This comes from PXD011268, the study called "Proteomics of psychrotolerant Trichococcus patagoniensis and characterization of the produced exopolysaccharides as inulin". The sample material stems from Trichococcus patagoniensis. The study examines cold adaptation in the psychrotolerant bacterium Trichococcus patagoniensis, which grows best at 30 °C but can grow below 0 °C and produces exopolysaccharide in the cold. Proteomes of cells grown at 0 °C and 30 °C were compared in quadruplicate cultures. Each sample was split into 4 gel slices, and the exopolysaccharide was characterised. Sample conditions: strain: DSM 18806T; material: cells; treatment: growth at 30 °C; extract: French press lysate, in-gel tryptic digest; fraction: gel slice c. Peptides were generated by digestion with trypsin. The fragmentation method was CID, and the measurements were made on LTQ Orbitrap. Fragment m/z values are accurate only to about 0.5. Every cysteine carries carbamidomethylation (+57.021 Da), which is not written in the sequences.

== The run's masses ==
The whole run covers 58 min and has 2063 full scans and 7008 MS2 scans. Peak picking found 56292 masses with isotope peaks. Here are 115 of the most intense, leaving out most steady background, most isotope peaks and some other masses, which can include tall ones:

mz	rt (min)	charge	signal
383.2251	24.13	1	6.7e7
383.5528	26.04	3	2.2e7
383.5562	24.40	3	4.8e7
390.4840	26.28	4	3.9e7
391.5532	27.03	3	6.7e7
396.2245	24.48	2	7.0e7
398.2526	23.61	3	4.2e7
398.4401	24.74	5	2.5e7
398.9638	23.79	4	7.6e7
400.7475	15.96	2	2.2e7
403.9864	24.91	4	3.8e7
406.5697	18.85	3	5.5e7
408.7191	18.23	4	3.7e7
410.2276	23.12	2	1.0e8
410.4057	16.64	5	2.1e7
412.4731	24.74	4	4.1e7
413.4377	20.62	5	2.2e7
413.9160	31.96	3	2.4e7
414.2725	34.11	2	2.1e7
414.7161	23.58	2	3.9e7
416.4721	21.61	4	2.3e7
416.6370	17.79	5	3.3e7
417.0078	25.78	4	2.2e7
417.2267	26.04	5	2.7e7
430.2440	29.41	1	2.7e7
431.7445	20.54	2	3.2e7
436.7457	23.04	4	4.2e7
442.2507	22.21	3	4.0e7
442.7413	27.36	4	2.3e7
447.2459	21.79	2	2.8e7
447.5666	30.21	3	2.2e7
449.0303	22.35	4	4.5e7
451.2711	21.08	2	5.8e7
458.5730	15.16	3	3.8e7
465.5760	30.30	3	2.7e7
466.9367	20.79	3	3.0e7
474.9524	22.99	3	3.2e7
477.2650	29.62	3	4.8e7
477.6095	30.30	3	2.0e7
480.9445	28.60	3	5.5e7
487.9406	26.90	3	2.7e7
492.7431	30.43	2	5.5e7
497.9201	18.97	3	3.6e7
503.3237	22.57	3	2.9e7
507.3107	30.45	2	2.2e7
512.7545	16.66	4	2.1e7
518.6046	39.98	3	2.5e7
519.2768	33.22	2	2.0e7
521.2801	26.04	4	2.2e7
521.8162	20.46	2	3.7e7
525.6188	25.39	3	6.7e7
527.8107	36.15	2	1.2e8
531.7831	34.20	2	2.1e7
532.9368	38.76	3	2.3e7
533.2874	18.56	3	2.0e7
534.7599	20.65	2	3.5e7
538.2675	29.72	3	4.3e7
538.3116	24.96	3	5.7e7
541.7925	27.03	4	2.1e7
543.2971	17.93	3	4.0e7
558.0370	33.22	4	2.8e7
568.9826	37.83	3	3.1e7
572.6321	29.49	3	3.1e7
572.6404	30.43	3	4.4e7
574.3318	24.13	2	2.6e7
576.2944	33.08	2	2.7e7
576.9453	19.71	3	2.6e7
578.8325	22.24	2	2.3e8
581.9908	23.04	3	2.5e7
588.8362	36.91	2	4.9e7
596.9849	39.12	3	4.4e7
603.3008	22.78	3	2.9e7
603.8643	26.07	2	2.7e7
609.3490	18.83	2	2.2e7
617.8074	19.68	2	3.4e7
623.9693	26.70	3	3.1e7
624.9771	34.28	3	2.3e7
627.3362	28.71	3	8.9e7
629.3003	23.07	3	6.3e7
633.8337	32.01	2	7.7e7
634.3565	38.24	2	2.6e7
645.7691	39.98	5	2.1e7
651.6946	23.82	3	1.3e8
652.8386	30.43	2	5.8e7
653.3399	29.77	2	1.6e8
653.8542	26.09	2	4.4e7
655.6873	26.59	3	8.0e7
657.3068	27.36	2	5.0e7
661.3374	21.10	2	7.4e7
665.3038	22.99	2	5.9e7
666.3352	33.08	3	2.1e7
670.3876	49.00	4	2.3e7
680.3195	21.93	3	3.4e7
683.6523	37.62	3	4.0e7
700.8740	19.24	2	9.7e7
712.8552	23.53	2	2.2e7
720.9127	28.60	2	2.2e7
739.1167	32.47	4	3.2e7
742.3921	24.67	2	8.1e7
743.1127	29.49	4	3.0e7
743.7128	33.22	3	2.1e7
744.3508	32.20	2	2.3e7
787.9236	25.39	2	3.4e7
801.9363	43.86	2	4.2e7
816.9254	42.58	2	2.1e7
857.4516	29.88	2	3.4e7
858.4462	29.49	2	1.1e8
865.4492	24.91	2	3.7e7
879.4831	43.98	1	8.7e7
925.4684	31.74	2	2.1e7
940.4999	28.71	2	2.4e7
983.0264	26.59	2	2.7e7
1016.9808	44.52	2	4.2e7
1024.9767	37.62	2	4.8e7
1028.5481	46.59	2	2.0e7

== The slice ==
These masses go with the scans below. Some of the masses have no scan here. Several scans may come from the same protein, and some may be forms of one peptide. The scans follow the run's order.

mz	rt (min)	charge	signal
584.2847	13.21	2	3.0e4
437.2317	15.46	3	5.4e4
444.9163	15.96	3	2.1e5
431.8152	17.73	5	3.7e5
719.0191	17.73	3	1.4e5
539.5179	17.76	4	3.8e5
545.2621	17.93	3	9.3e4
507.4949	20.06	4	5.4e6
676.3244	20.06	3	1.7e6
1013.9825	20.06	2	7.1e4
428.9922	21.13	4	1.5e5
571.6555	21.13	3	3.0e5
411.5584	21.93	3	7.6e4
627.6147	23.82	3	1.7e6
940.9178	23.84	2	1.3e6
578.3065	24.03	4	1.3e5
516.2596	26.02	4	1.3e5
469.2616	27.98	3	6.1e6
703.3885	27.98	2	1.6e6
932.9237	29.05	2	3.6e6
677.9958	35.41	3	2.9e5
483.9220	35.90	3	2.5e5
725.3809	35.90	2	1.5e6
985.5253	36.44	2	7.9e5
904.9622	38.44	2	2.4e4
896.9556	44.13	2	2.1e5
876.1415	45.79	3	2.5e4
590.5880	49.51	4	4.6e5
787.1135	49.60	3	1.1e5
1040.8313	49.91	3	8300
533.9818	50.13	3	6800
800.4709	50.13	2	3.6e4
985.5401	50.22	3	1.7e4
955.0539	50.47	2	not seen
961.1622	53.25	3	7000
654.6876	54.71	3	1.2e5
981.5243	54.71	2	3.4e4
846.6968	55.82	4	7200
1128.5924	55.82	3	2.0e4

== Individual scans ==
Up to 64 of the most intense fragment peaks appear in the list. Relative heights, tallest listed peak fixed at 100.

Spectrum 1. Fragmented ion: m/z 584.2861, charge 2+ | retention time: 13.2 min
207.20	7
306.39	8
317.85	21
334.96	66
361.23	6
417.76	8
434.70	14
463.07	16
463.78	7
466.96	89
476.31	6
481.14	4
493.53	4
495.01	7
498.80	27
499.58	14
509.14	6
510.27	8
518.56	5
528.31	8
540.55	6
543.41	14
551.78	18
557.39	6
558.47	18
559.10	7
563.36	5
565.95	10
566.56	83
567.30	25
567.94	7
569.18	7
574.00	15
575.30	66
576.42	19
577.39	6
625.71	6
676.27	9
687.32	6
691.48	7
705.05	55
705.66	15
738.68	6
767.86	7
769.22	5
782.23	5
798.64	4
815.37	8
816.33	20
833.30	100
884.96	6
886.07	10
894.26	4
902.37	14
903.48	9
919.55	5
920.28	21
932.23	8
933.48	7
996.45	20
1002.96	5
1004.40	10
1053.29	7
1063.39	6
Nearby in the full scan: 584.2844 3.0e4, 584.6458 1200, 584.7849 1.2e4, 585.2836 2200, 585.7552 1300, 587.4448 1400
Best hit: NGYQQTDITK
Est. probability: 99%
Lower-ranked matches: none in contention
Source protein: DNA polymerase III subunit delta (C8U37_101237, A0A2T5IRG4)
Peak assignments: 317.85 is b3-NH3; 334.96 is b3; 361.23 is y3; 463.07 is b4; 476.31 is y4; 498.80 is y8++; 559.10 is y5-H2O; 574.00 is b5-NH3; 575.30 is p-H2O++; 687.32 is y6-H2O; 705.05 is y6; 815.37 is y7-H2O; 816.33 is y7-NH3; 833.30 is y7; 902.37 is b8-H2O; 903.48 is b8-H2O 13C; 920.28 is b8; 996.45 is y8; 1004.40 is b9-NH3; 1053.29 is y9

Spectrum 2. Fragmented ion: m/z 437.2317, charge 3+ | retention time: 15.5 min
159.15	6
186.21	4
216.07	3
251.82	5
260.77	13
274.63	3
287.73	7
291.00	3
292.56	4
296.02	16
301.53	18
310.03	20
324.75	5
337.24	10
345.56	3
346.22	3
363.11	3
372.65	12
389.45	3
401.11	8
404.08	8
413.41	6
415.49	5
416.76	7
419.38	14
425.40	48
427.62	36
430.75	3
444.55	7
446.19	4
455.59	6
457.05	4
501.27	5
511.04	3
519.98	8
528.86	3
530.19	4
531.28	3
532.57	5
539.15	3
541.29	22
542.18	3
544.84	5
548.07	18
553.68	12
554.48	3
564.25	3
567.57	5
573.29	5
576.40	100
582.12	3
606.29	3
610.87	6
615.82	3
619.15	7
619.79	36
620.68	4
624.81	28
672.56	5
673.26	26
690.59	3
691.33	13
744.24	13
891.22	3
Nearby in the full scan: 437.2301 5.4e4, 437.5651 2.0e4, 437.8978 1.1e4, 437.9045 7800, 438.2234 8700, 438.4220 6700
Best hit: GKSQFAGTEISGK
Est. probability: 99%
Lower-ranked matches: none in contention
Source protein: D-3-phosphoglycerate dehydrogenase (C8U37_105167, A0A2T5IN82)
Peak assignments: 291.00 is y3; 301.53 is b6-NH3++ or b6-H2O++; 310.03 is b6++; 337.24 is y7-H2O++; 346.22 is y7++; 372.65 is y8-H2O++; 401.11 is b4; 404.08 is y4; 530.19 is b5-H2O; 548.07 is b5; 553.68 is b11++ or y11-H2O++; 619.15 is b6; 673.26 is y7-H2O; 691.33 is y7; 744.24 is y8-H2O

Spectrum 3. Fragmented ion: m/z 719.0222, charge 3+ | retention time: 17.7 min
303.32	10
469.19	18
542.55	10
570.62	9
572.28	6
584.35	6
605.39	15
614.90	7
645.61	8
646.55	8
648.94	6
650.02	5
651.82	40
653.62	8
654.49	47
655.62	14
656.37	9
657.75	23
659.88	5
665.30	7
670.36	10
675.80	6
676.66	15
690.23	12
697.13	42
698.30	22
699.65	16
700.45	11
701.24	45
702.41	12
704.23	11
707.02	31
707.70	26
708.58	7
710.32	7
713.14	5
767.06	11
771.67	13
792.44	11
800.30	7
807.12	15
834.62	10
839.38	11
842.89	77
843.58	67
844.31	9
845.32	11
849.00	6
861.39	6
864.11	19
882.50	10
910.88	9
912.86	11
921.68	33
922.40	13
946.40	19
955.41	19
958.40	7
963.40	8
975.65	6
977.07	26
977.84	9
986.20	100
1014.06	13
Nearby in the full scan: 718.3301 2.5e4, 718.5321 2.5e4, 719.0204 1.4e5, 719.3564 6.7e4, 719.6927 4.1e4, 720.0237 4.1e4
Best hit: AIEDNASHYAHTSGEIGVRK
Est. probability: 99%
Lower-ranked matches: none in contention
Source protein: Aminotransferase (C8U37_11723, A0A2T5IF34)
Peak assignments: 303.32 is y2; 542.55 is y10++; 572.28 is y5; 605.39 is b11++; 657.75 is y18+++; 699.65 is b13++; 701.24 is y6 or b7; 713.14 is p-H2O+++; 771.67 is y14++; 792.44 is b15++; 807.12 is y15++; 845.32 is y8; 849.00 is b16++; 864.11 is y16++; 921.68 is y17++; 946.40 is y9; 986.20 is y18++

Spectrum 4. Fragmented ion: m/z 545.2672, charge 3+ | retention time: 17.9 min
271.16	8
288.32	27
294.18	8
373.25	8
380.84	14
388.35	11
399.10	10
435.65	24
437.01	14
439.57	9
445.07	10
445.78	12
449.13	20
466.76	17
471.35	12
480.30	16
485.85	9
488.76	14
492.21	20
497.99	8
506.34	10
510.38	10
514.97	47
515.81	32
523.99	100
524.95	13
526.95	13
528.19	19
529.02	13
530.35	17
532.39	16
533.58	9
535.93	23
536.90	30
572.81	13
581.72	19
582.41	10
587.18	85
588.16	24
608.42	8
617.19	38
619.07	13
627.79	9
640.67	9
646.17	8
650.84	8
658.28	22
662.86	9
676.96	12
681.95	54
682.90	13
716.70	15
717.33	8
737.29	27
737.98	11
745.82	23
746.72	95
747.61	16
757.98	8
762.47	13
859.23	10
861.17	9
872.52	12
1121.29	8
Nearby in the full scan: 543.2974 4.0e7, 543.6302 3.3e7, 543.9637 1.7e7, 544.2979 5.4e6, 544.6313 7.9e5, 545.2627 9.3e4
Best hit: AAEEAFRNSAPDVEK
Est. probability: 99%
Lower-ranked matches: none in contention
Source protein: Aminotransferase (C8U37_11723, A0A2T5IF34)
Peak assignments: 294.18 is y5++; 373.25 is y7++; 388.35 is b7++ or y10+++; 445.07 is b8++; 488.76 is b9++; 497.99 is y13+++; 523.99 is b10++; 572.81 is b11++ or y10-H2O++; 581.72 is y10++; 587.18 is y5; 588.16 is y5 13C; 617.19 is y11++; 619.07 is b6; 658.28 is y6; 681.95 is y12++; 746.72 is y13++; 859.23 is y8

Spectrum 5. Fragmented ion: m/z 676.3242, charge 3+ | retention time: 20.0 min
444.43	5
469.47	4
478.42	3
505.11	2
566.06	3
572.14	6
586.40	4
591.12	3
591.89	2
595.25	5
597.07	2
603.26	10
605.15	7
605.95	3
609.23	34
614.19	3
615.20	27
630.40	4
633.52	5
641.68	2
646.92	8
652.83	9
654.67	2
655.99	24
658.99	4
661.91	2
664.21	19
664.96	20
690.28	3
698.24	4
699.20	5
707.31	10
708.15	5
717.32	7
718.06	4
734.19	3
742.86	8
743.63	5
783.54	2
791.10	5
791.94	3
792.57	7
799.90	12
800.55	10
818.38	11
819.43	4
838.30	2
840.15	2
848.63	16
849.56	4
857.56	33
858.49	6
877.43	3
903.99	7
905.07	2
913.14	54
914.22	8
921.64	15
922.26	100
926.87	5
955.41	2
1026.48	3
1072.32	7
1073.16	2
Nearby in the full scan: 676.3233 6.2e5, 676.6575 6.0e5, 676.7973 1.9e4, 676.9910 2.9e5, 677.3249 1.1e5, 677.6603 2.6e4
Against scan 3, the neutral mass is about 128.09 Da lighter. Moved by the same mass, divided by the ion's charge: that scan's y8 to 717.32 (y7 here), y9 to 818.38 (y8 here), y14++ to 707.31 (y13++ here), y15++ to 742.86 (y14++ here), y16++ to 799.90 (y15++ here).
Best hit: AIEDNASHYAHTSGEIGVR
Est. probability: 99%
Lower-ranked matches: none in contention
Source protein: Aminotransferase (C8U37_11723, A0A2T5IF34)
Peak assignments: 614.19 is b6; 615.20 is y17+++; 630.40 is y6; 646.92 is b12-H2O++ or y18-H2O+++; 652.83 is y18+++; 655.99 is b12++; 664.21 is y12++; 707.31 is y13++; 717.32 is y7; 742.86 is y14++; 799.90 is y15++; 818.38 is y8; 819.43 is y8 13C; 838.30 is b8; 848.63 is y16-H2O++ or b16++; 857.56 is y16++; 913.14 is y17-H2O++; 922.26 is y17++; 955.41 is y9; 1026.48 is y10; 1072.32 is b10; 1073.16 is b10 13C

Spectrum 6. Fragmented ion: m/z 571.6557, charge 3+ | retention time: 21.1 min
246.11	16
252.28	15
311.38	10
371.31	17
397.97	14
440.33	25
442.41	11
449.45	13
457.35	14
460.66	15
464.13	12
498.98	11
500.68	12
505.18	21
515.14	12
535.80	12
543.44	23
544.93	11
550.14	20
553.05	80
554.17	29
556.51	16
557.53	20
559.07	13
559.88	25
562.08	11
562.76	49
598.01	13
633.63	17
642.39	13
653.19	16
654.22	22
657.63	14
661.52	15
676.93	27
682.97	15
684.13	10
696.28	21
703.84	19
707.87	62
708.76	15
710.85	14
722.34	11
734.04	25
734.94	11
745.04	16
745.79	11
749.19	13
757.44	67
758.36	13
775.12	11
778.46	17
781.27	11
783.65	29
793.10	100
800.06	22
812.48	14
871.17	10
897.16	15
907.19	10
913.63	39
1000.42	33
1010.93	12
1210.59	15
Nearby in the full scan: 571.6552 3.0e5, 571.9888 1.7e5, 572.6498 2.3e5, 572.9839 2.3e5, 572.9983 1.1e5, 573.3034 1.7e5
Best hit: KAVTVDVSPLAEKEAR
Est. probability: 99%
Lower-ranked matches: none in contention
Source protein: DNA polymerase III subunit delta (C8U37_101237, A0A2T5IRG4)
Peak assignments: 246.11 is y2; 252.28 is y4++; 449.45 is b9++; 457.35 is y8++; 500.68 is y9++; 657.63 is y12++; 707.87 is y13++; 757.44 is y14++; 793.10 is y15++; 913.63 is y8; 1000.42 is y9; 1210.59 is b12

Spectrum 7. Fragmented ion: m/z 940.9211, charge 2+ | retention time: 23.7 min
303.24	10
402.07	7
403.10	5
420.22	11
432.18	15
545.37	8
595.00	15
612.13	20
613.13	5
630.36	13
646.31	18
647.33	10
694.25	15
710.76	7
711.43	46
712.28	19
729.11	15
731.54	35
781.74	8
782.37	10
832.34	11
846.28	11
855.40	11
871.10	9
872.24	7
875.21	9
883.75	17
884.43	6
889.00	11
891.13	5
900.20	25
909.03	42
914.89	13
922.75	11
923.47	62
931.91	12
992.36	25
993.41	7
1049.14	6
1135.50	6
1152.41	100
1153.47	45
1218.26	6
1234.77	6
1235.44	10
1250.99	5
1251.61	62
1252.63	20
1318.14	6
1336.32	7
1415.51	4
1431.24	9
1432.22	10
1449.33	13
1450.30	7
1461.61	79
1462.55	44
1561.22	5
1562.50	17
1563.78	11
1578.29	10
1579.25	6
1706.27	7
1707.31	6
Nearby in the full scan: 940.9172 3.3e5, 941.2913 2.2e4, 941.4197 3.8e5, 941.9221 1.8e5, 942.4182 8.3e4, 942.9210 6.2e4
Best hit: NGM(+15.99)TPIVCCGETLEQR
Est. probability: 99%
Lower-ranked matches: none in contention
Source protein: Triosephosphate isomerase (tpiA, A0A2T5IN60)
Peak assignments: 303.24 is y2; 402.07 is b4-H2O; 420.22 is b4; 432.18 is y3; 545.37 is y4; 612.13 is b6-H2O; 630.36 is b6; 646.31 is y5; 647.33 is y5 13C; 711.43 is b7-H2O; 729.11 is b7; 731.54 is y12++; 781.74 is y13++; 832.34 is y7; 846.28 is y14-H2O++; 855.40 is y14++; 883.75 is y15++; 931.91 is p-H2O++; 992.36 is y8; 993.41 is y8 13C; 1049.14 is b9; 1135.50 is y9-NH3; 1152.41 is y9; 1153.47 is y9 13C; 1218.26 is b11-NH3; 1235.44 is b11; 1251.61 is y10; 1252.63 is y10 13C; 1336.32 is b12; 1449.33 is b13; 1450.30 is b13 13C; 1461.61 is y12; 1462.55 is y12 13C; 1562.50 is y13

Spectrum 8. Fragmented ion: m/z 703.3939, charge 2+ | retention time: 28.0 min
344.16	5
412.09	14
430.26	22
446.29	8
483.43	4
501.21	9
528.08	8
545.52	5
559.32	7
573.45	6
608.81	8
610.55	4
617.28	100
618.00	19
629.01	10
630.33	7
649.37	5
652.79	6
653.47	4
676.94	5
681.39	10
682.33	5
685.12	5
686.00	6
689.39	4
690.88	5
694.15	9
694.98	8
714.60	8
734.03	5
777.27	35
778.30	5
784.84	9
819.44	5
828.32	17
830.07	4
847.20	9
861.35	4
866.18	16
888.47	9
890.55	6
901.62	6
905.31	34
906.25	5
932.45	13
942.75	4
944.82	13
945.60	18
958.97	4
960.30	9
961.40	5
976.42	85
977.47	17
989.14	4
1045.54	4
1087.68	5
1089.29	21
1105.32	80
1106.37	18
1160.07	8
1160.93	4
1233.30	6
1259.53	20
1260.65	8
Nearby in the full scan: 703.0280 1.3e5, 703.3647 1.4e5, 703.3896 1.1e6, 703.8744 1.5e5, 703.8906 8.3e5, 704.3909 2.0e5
Best hit: TAKEAQAFIEAVK
Est. probability: 99%
Lower-ranked matches: none in contention
Source protein: Triosephosphate isomerase (tpiA, A0A2T5IN60)
Peak assignments: 412.09 is b4-H2O; 430.26 is b4; 501.21 is b5; 559.32 is y5; 617.28 is y11++; 629.01 is b6; 652.79 is y12++; 694.15 is p-H2O++; 777.27 is y7; 778.30 is y7 13C; 847.20 is b8; 905.31 is y8; 906.25 is y8 13C; 960.30 is b9; 961.40 is b9 13C; 976.42 is y9; 977.47 is y9 13C; 1089.29 is b10; 1105.32 is y10; 1106.37 is y10 13C; 1259.53 is b12; 1260.65 is b12 13C

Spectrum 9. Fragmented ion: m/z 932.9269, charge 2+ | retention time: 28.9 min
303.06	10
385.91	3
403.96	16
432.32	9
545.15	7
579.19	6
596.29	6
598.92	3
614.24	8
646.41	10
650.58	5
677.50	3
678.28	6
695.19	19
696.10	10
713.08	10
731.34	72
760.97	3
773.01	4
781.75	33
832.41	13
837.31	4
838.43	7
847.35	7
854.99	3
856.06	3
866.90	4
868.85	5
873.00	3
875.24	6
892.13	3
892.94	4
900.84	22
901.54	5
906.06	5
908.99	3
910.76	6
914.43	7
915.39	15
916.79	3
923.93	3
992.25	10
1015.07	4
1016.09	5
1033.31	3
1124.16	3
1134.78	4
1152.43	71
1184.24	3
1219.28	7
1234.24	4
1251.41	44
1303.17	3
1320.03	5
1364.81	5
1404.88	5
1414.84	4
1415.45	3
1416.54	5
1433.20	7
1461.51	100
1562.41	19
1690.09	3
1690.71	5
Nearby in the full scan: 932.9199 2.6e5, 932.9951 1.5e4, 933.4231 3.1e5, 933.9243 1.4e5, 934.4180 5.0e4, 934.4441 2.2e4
Relative to scan 7, this peptide measures about 15.99 Da lighter. Recurring here: that scan's y5, y7, y8, y9, y10, y12, y12++ and y13++. Moved by the same mass: scan 7's b4 to 403.96, b6 to 614.24, b7 to 713.08, b9 to 1033.31, b11 to 1219.28.
Best hit: NGMTPIVCCGETLEQR
Est. probability: 99%
Lower-ranked matches: none in contention
Source protein: Triosephosphate isomerase (tpiA, A0A2T5IN60)
Peak assignments: 303.06 is y2 or b3; 385.91 is b4-H2O; 403.96 is b4; 432.32 is y3; 545.15 is y4; 596.29 is b6-H2O; 614.24 is b6; 646.41 is y5; 695.19 is b7-H2O; 713.08 is b7; 731.34 is y12++; 781.75 is y13++; 832.41 is y7; 847.35 is y14++; 923.93 is p-H2O++; 992.25 is y8; 1033.31 is b9; 1152.43 is y9; 1219.28 is b11; 1251.41 is y10; 1415.45 is b13-H2O; 1416.54 is b13-NH3; 1461.51 is y12; 1562.41 is b14 or y13; 1690.71 is b15

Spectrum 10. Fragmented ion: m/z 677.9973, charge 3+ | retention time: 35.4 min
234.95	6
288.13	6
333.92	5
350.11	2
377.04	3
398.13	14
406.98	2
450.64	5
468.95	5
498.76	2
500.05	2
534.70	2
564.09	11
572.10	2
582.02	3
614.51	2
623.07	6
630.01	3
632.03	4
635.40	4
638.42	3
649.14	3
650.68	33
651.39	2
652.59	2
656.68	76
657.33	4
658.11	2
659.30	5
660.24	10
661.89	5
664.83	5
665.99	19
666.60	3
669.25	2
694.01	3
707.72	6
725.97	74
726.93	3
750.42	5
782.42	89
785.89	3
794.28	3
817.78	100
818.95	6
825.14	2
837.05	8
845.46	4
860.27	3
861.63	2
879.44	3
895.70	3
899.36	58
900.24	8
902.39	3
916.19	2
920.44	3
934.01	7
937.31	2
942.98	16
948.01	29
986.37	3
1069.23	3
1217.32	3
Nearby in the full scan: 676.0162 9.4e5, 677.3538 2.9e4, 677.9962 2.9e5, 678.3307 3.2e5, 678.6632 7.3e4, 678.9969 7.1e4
Best hit: M(+15.99)SYALSTEM(+15.99)VAEAAERLK
Est. probability: 99%
Lower-ranked matches: none in contention
Source protein: Aminotransferase (C8U37_11723, A0A2T5IF34)
Peak assignments: 234.95 is b2; 398.13 is b3; 564.09 is b5-H2O or b10-H2O++; 725.97 is y13++; 782.42 is y14++; 817.78 is y15++; 899.36 is b8 or y16++; 942.98 is y17++; 986.37 is y9

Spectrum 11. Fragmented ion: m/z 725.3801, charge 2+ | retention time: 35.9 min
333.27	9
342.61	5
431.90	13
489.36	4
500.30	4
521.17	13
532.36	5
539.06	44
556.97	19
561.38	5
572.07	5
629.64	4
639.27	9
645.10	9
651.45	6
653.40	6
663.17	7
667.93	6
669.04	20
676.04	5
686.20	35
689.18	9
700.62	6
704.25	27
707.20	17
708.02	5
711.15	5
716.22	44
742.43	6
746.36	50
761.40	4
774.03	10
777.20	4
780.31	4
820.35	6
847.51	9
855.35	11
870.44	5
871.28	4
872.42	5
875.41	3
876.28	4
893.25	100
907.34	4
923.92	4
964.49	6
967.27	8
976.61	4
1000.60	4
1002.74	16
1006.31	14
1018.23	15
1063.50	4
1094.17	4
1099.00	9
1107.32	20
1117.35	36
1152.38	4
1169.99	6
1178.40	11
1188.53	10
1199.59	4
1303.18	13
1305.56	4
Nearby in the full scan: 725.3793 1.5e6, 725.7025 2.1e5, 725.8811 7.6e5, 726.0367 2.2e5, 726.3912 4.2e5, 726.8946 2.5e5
Best hit: ATVATIFGQEVADK
Est. probability: 99%
Lower-ranked matches: none in contention
Source protein: Triosephosphate isomerase (tpiA, A0A2T5IN60)
Peak assignments: 333.27 is y3; 431.90 is y4; 539.06 is b6-H2O; 556.97 is b6; 639.27 is y12++; 686.20 is b7-H2O; 689.18 is y6; 704.25 is b7; 716.22 is p-H2O++; 746.36 is y7; 761.40 is b8; 876.28 is y8-NH3; 893.25 is y8; 1006.31 is y9; 1018.23 is b10; 1107.32 is y10; 1117.35 is b11; 1178.40 is y11; 1188.53 is b12

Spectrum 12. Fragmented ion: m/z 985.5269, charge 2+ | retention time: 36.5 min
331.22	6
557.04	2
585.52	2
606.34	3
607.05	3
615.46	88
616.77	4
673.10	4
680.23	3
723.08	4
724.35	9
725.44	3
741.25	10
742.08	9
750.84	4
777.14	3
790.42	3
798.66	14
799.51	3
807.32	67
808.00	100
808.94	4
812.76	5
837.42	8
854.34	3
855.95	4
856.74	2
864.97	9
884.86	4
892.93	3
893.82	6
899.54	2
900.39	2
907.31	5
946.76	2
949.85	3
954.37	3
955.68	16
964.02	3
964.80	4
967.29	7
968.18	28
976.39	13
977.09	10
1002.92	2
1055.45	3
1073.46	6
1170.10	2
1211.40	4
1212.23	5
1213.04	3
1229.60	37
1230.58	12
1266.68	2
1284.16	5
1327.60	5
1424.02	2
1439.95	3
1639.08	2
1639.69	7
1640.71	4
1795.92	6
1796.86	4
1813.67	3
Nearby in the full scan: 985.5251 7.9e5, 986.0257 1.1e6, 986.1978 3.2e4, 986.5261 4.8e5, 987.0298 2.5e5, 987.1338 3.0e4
Best hit: ALGDLGVDYVIIGHSERR
Est. probability: 99%
Lower-ranked matches: none in contention
Source protein: Triosephosphate isomerase (tpiA, A0A2T5IN60)
Peak assignments: 331.22 is y2; 615.46 is y10++; 724.35 is y6-NH3 or b8-NH3; 741.25 is y6 or b8; 750.84 is y13++; 807.32 is y14++; 837.42 is y7-NH3; 854.34 is y7; 864.97 is y15++; 949.85 is y17++; 976.39 is p-H2O++; 1229.60 is y10; 1230.58 is y10 13C; 1327.60 is y11-NH3; 1639.69 is b16; 1640.71 is b16 13C; 1795.92 is b17; 1796.86 is b17 13C

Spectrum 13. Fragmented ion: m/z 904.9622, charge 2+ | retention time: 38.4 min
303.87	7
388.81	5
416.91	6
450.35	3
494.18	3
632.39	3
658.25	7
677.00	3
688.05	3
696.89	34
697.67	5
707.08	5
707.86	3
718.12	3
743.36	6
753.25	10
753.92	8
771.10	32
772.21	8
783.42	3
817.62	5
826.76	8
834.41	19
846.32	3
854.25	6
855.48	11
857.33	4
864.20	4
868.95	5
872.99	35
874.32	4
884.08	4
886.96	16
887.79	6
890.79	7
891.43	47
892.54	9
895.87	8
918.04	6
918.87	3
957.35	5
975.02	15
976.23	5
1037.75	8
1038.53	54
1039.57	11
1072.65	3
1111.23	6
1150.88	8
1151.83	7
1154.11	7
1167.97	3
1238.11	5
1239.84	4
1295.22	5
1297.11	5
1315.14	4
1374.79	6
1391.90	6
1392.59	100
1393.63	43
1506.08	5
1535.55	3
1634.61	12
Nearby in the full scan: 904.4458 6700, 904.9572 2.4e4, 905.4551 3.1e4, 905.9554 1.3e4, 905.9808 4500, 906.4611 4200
Best hit: VGM(+15.99)LPGSIFGPGGEGYVR
Est. probability: 99%
Lower-ranked matches: none in contention
Source protein: Aminotransferase (C8U37_11723, A0A2T5IF34)
Peak assignments: 303.87 is b3; 494.18 is y4; 658.25 is b7; 696.89 is y14++; 743.36 is a8; 753.25 is b8-H2O or y15++; 771.10 is b8; 772.21 is b8 13C; 834.41 is y8; 855.48 is y17++; 874.32 is y9-NH3; 891.43 is y9; 892.54 is y9 13C; 895.87 is p-H2O++; 957.35 is b10-H2O; 1038.53 is y10; 1039.57 is y10 13C; 1072.65 is b11; 1392.59 is y14; 1393.63 is y14 13C; 1535.55 is b16; 1634.61 is b17

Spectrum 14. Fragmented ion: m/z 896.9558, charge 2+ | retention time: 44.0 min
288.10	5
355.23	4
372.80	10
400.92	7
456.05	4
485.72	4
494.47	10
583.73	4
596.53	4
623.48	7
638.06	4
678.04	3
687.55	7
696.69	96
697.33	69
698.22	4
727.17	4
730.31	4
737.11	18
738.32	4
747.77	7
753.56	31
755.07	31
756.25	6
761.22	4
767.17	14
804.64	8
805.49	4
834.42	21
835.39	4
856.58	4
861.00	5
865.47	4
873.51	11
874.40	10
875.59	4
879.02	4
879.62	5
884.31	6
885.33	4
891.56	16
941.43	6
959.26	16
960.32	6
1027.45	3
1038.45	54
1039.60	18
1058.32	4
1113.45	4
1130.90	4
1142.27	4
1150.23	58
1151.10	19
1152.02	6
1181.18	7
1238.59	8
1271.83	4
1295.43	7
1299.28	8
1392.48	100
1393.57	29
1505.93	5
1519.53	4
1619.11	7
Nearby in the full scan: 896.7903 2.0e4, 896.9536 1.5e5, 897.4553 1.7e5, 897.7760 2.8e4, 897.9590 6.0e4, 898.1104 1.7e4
Relative to scan 13, this peptide measures about 16.01 Da lighter. Shared peaks include that scan's y8, y10, y14 and y14++. Moved by the same mass: that scan's b3 to 288.10, b8 to 755.07, b16 to 1519.53.
Best hit: VGMLPGSIFGPGGEGYVR
Est. probability: 99%
Lower-ranked matches: none in contention
Source protein: Aminotransferase (C8U37_11723, A0A2T5IF34)
Peak assignments: 288.10 is b3; 400.92 is b4; 696.69 is y14++; 727.17 is a8; 737.11 is y7 or b8-H2O; 753.56 is y15++; 755.07 is b8; 756.25 is b8 13C; 834.42 is y8; 835.39 is y8 13C; 884.31 is b9-H2O; 941.43 is b10-H2O; 959.26 is b10; 960.32 is b10 13C; 1038.45 is y10; 1039.60 is y10 13C; 1113.45 is b12; 1238.59 is y12; 1295.43 is y13; 1299.28 is b14; 1392.48 is y14; 1393.57 is y14 13C; 1519.53 is b16

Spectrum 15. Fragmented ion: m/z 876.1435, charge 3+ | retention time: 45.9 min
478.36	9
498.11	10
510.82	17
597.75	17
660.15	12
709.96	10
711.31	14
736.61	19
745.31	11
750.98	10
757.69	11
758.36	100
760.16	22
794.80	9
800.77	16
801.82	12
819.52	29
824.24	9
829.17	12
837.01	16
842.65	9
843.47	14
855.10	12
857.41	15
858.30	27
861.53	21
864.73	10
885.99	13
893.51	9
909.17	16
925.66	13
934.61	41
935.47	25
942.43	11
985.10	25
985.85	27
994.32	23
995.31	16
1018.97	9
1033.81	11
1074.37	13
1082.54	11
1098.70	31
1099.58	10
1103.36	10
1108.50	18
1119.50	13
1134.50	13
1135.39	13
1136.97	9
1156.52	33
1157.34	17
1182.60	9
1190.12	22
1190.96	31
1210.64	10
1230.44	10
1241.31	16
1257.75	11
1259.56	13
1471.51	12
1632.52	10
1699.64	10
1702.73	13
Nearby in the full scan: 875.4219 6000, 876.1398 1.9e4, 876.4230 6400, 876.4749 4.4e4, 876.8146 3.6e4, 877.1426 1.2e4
Best hit: ASSIAEVLAKADYISIHVPVNAETK
Est. probability: 99%
Lower-ranked matches: none in contention
Source protein: D-3-phosphoglycerate dehydrogenase (C8U37_105167, A0A2T5IN82)
Peak assignments: 597.75 is y11++; 660.15 is b13++; 758.36 is y7; 829.17 is y15++; 857.41 is y8; 934.61 is b18++; 985.10 is y18++; 994.32 is y9; 995.31 is y9 13C; 1098.70 is y20++; 1134.50 is y21++; 1156.52 is b12; 1157.34 is b12 13C; 1190.12 is b23++; 1190.96 is y22++

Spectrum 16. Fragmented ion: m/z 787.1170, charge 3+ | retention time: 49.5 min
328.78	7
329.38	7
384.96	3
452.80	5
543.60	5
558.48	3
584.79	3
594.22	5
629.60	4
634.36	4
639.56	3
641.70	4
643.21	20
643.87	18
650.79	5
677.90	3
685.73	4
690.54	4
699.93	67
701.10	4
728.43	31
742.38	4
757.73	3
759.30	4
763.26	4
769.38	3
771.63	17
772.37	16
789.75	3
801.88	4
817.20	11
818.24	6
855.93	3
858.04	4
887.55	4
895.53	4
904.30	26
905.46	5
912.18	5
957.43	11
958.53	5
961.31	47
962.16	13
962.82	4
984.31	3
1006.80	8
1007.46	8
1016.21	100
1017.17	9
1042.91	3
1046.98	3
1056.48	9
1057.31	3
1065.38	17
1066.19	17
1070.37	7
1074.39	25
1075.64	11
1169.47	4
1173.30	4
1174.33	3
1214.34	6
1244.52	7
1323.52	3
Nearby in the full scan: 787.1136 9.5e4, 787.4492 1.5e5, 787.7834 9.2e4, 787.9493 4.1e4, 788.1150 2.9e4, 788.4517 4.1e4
Best hit: TKVPAFDKVEAVIGSPALFLEK
Est. probability: 99%
Lower-ranked matches: none in contention
Source protein: Triosephosphate isomerase (tpiA, A0A2T5IN60)
Peak assignments: 643.21 is b12++; 699.93 is b13++; 728.43 is b14++; 759.30 is b7; 771.63 is b15++; 817.20 is y7; 818.24 is y7 13C; 855.93 is b17++; 904.30 is y8; 905.46 is y8 13C; 961.31 is y9; 962.16 is y9 13C; 1007.46 is y19-NH3++ or y19-H2O++; 1016.21 is y19++; 1056.48 is y20-H2O++ or y10-H2O; 1065.38 is y20++; 1074.39 is y10; 1244.52 is y12

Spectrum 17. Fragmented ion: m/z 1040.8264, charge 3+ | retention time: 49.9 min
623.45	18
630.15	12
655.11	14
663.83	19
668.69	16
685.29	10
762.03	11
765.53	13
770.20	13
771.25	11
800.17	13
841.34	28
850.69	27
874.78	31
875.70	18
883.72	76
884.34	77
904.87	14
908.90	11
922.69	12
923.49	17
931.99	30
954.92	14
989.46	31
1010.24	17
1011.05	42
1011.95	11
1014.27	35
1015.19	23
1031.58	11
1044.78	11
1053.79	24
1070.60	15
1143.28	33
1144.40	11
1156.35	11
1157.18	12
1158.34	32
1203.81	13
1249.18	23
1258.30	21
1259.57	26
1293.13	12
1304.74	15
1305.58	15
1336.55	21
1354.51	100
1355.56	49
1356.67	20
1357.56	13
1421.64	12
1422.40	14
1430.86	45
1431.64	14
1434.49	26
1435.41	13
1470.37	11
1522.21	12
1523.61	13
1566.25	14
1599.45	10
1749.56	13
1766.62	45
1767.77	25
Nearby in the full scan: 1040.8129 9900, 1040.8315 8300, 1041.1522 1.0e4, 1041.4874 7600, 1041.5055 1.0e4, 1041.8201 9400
Best hit: AQGVHTTLDTCGLPFTYDEPFFSQFNK
Est. probability: 99%
Lower-ranked matches: none in contention
Source protein: Pyruvate formate-lyase-activating enzyme (C8U37_10828, A0A2T5IKW2)
Peak assignments: 668.69 is b13-H2O++; 770.20 is y6; 800.17 is b15++; 841.34 is b16-H2O++; 850.69 is b16++; 874.78 is y14-H2O++; 884.34 is y14++; 931.99 is b17++; 989.46 is b18++; 1014.27 is y8; 1015.19 is y8 13C; 1044.78 is b19-H2O++; 1053.79 is b19++; 1143.28 is y9; 1144.40 is y9 13C; 1157.18 is y19++; 1258.30 is y10; 1293.13 is b23++; 1354.51 is b13; 1355.56 is b13 13C; 1421.64 is y11 or b25-H2O++; 1430.86 is b25++; 1766.62 is y14; 1767.77 is y14 13C

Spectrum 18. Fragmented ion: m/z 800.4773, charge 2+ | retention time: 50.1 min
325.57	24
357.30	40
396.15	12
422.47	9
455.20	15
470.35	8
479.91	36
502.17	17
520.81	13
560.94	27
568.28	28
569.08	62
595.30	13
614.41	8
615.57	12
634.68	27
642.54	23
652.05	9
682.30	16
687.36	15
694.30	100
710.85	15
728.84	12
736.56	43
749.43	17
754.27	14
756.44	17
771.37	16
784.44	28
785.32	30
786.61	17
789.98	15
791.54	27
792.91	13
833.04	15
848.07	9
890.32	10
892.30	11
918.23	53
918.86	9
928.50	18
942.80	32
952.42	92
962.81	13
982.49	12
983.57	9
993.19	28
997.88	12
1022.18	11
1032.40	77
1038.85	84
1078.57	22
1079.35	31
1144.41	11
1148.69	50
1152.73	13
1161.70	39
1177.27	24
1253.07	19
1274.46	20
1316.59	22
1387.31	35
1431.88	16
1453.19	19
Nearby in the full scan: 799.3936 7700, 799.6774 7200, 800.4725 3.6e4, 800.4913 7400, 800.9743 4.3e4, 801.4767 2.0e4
Best hit: LVIIENPLFLTAEK
Est. probability: 99%
Lower-ranked matches: none in contention
Source protein: DNA polymerase III subunit delta (C8U37_101237, A0A2T5IRG4)
Peak assignments: 560.94 is y5; 568.28 is b5; 682.30 is b6; 694.30 is y12++; 791.54 is p-H2O++; 892.30 is b8; 918.23 is y8; 1032.40 is y9; 1144.41 is y10-NH3; 1161.70 is y10; 1274.46 is y11; 1387.31 is y12

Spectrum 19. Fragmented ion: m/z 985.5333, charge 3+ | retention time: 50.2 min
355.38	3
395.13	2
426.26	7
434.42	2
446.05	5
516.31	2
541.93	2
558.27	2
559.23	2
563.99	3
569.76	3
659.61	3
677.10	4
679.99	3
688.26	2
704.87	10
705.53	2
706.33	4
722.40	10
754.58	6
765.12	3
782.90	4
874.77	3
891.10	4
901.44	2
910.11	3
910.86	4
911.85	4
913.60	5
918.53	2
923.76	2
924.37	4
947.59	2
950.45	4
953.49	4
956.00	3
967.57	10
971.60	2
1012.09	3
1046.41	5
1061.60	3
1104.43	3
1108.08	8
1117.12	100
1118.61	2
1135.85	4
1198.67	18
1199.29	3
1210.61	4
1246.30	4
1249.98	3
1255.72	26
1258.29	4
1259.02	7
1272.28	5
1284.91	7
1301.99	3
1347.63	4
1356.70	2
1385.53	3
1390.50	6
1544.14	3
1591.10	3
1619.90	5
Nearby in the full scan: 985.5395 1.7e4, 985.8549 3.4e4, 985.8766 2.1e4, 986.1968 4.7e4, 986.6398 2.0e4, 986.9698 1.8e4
Best hit: ALFLNYPSNPTGATYTKAELTALADAIK
Est. probability: 90%
Lower-ranked matches: none in contention
Source protein: Aminotransferase (C8U37_11723, A0A2T5IF34)
Peak assignments: 446.05 is y4; 559.23 is b5; 722.40 is b6; 967.57 is y19++; 1117.12 is y22++; 1198.67 is y23++; 1255.72 is y24++; 1385.53 is y26++

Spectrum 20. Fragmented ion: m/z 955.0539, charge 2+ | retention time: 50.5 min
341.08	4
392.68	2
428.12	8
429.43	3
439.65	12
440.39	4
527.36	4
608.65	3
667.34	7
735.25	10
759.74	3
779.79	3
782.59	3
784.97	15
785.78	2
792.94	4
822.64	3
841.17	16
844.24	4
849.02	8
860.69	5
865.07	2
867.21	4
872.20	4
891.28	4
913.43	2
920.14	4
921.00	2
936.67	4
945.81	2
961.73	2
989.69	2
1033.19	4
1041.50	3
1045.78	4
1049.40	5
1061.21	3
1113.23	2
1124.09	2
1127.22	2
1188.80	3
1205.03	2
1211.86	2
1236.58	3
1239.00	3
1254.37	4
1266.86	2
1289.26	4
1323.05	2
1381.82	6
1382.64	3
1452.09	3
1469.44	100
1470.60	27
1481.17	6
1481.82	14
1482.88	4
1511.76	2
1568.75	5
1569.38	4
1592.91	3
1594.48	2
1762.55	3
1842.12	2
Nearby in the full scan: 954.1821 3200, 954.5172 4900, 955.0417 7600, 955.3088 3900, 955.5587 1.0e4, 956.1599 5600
Best hit: NILVPALQEAGFEVPALK
Est. probability: 90%
Lower-ranked matches: none in contention
Source protein: Aminotransferase (C8U37_11723, A0A2T5IF34)
Peak assignments: 341.08 is b3; 428.12 is y4; 527.36 is y5; 735.25 is y14++; 784.97 is y15++; 841.17 is y16++; 913.43 is y9-H2O; 1049.40 is b10; 1236.58 is b12-NH3; 1469.44 is y14; 1470.60 is y14 13C; 1481.82 is b14; 1482.88 is b14 13C; 1568.75 is y15

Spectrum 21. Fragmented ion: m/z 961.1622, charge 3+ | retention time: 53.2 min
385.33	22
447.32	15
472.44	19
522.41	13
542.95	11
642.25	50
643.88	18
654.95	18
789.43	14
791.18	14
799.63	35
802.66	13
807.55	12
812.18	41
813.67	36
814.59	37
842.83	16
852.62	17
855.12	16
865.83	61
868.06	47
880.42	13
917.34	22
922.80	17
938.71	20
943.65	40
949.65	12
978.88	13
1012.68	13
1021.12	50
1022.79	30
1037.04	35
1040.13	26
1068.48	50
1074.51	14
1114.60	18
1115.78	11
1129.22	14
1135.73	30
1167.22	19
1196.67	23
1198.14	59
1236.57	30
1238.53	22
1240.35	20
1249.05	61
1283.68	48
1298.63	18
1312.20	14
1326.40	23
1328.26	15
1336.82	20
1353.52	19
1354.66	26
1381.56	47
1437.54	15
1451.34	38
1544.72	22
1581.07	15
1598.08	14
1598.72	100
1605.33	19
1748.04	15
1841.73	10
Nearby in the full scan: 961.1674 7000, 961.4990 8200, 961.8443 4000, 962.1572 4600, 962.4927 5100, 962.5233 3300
Best hit: YFLETGNIVNSVNFPGVDIAMQSPIR
Est. probability: 90%
Lower-ranked matches: none in contention
Source protein: D-3-phosphoglycerate dehydrogenase (C8U37_105167, A0A2T5IN82)
Peak assignments: 385.33 is y3; 472.44 is y4; 642.25 is y12++; 799.63 is b14++; 865.83 is y16++; 868.06 is b16-H2O++; 917.34 is b17-H2O++; 922.80 is y17++; 1114.60 is y21++; 1196.67 is b22-H2O++; 1238.53 is b11; 1249.05 is b23++; 1283.68 is y12; 1354.66 is b25++; 1544.72 is y14; 1598.72 is b14

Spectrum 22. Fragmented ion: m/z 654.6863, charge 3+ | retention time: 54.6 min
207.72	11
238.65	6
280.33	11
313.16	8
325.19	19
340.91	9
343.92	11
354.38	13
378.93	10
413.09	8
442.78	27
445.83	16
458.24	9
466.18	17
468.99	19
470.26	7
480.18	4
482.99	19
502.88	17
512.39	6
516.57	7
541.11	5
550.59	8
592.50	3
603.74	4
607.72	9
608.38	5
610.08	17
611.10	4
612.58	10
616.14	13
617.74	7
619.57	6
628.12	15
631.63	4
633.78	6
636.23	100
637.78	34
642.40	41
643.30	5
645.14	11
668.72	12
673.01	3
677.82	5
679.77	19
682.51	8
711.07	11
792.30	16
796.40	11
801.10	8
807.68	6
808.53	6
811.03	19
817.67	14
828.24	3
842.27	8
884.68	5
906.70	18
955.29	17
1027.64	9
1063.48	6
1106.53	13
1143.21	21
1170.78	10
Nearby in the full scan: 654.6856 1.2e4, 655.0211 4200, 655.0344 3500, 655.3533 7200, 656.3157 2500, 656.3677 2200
Best hit: TLGVIGLGAIGAM(+15.99)LANDGFR
Est. probability: 90%
Lower-ranked matches: none in contention
Source protein: D-3-phosphoglycerate dehydrogenase (C8U37_105167, A0A2T5IN82)
Peak assignments: 378.93 is y3; 466.18 is b5-H2O; 470.26 is y8++; 512.39 is b12++; 541.11 is b6; 608.38 is y5; 636.23 is b7-H2O; 642.40 is b14++; 677.82 is b15++; 792.30 is y7; 796.40 is y16++; 1170.78 is b13

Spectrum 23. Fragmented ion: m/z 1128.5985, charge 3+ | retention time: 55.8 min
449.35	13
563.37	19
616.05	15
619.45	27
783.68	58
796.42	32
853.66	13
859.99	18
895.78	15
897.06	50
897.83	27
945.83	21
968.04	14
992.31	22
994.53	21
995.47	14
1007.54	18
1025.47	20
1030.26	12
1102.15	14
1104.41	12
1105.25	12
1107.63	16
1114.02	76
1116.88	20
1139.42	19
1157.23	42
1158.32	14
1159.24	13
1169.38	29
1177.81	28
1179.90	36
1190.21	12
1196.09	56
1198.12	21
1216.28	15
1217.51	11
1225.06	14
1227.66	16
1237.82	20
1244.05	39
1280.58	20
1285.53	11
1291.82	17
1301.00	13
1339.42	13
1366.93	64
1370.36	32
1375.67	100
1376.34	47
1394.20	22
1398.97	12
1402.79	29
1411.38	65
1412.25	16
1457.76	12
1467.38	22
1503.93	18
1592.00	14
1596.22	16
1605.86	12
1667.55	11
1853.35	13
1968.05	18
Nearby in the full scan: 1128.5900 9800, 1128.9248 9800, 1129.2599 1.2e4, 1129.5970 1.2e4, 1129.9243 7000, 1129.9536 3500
Best hit: TYNAIAPEGLNLLNADQFVLNSGANPDGIILR
Est. probability: 90%
Lower-ranked matches: none in contention
Source protein: D-3-phosphoglycerate dehydrogenase (C8U37_105167, A0A2T5IN82)
Peak assignments: 449.35 is y8++; 563.37 is b5; 783.68 is y7; 1007.54 is y19++ or y10-H2O; 1025.47 is y10; 1030.26 is b10; 1177.81 is y22++; 1179.90 is b22++; 1225.06 is y23-H2O++; 1244.05 is b24++; 1301.00 is b25++; 1339.42 is y13; 1370.36 is b13; 1375.67 is y26++; 1411.38 is y27++; 1596.22 is b31-H2O++

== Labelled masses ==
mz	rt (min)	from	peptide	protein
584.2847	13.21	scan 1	NGYQQTDITK	DNA polymerase III subunit delta (A0A2T5IRG4)
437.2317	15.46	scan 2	GKSQFAGTEISGK	D-3-phosphoglycerate dehydrogenase (A0A2T5IN82)
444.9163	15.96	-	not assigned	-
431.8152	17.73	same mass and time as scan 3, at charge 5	AIEDNASHYAHTSGEIGVRK	Aminotransferase (A0A2T5IF34)
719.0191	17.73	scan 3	AIEDNASHYAHTSGEIGVRK	Aminotransferase (A0A2T5IF34)
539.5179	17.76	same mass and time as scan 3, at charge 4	AIEDNASHYAHTSGEIGVRK	Aminotransferase (A0A2T5IF34)
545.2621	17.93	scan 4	AAEEAFRNSAPDVEK	Aminotransferase (A0A2T5IF34)
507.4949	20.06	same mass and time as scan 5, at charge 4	AIEDNASHYAHTSGEIGVR	Aminotransferase (A0A2T5IF34)
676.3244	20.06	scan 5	AIEDNASHYAHTSGEIGVR	Aminotransferase (A0A2T5IF34)
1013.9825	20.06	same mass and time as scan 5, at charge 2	AIEDNASHYAHTSGEIGVR	Aminotransferase (A0A2T5IF34)
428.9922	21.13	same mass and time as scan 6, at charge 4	KAVTVDVSPLAEKEAR	DNA polymerase III subunit delta (A0A2T5IRG4)
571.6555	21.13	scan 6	KAVTVDVSPLAEKEAR	DNA polymerase III subunit delta (A0A2T5IRG4)
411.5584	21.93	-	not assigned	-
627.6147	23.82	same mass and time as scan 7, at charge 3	NGM(+15.99)TPIVCCGETLEQR	tpiA
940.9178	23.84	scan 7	NGM(+15.99)TPIVCCGETLEQR	tpiA
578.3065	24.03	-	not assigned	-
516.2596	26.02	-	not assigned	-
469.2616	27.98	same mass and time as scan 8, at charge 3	TAKEAQAFIEAVK	tpiA
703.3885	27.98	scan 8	TAKEAQAFIEAVK	tpiA
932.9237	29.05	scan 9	NGMTPIVCCGETLEQR	tpiA
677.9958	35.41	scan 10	M(+15.99)SYALSTEM(+15.99)VAEAAERLK	Aminotransferase (A0A2T5IF34)
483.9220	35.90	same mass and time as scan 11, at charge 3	ATVATIFGQEVADK	tpiA
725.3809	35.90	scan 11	ATVATIFGQEVADK	tpiA
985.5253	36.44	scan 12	ALGDLGVDYVIIGHSERR	tpiA
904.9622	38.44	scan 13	VGM(+15.99)LPGSIFGPGGEGYVR	Aminotransferase (A0A2T5IF34)
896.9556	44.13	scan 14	VGMLPGSIFGPGGEGYVR	Aminotransferase (A0A2T5IF34)
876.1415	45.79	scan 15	ASSIAEVLAKADYISIHVPVNAETK	D-3-phosphoglycerate dehydrogenase (A0A2T5IN82)
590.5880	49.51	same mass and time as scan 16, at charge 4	TKVPAFDKVEAVIGSPALFLEK	tpiA
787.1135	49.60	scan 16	TKVPAFDKVEAVIGSPALFLEK	tpiA
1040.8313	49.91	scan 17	AQGVHTTLDTCGLPFTYDEPFFSQFNK	Pyruvate formate-lyase-activating enzyme (A0A2T5IKW2)
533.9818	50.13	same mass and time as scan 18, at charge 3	LVIIENPLFLTAEK	DNA polymerase III subunit delta (A0A2T5IRG4)
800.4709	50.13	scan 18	LVIIENPLFLTAEK	DNA polymerase III subunit delta (A0A2T5IRG4)
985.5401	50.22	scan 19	ALFLNYPSNPTGATYTKAELTALADAIK	Aminotransferase (A0A2T5IF34)
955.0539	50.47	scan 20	NILVPALQEAGFEVPALK	Aminotransferase (A0A2T5IF34)
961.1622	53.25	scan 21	YFLETGNIVNSVNFPGVDIAMQSPIR	D-3-phosphoglycerate dehydrogenase (A0A2T5IN82)
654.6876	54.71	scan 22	TLGVIGLGAIGAM(+15.99)LANDGFR	D-3-phosphoglycerate dehydrogenase (A0A2T5IN82)
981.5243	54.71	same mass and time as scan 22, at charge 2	TLGVIGLGAIGAM(+15.99)LANDGFR	D-3-phosphoglycerate dehydrogenase (A0A2T5IN82)
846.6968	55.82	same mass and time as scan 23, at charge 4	TYNAIAPEGLNLLNADQFVLNSGANPDGIILR	D-3-phosphoglycerate dehydrogenase (A0A2T5IN82)
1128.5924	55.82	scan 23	TYNAIAPEGLNLLNADQFVLNSGANPDGIILR	D-3-phosphoglycerate dehydrogenase (A0A2T5IN82)

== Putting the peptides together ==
- Scans 1, 6 and 18: 3 peptides of DNA polymerase III subunit delta (C8U37_101237, A0A2T5IRG4). These scans cover residues 78-91, 138-153 and 272-281 of its 344 residues.
- Scans 2, 15, 21, 22 and 23: 5 peptides of D-3-phosphoglycerate dehydrogenase (C8U37_105167, A0A2T5IN82). These scans cover residues 6-37, 123-155, 182-206 and 291-316 of its 389 residues.
- Scans 3, 4, 5, 10, 13, 14, 19 and 20: 7 peptides of Aminotransferase (C8U37_11723, A0A2T5IF34). These scans cover residues 53-72, 166-193, 273-287, 297-314 and 344-379 of its 385 residues.
- Scans 7, 8, 9, 11, 12 and 16: 5 peptides of Triosephosphate isomerase (tpiA, A0A2T5IN60). These scans cover residues 15-49, 82-99, 119-134 and 192-205 of its 251 residues.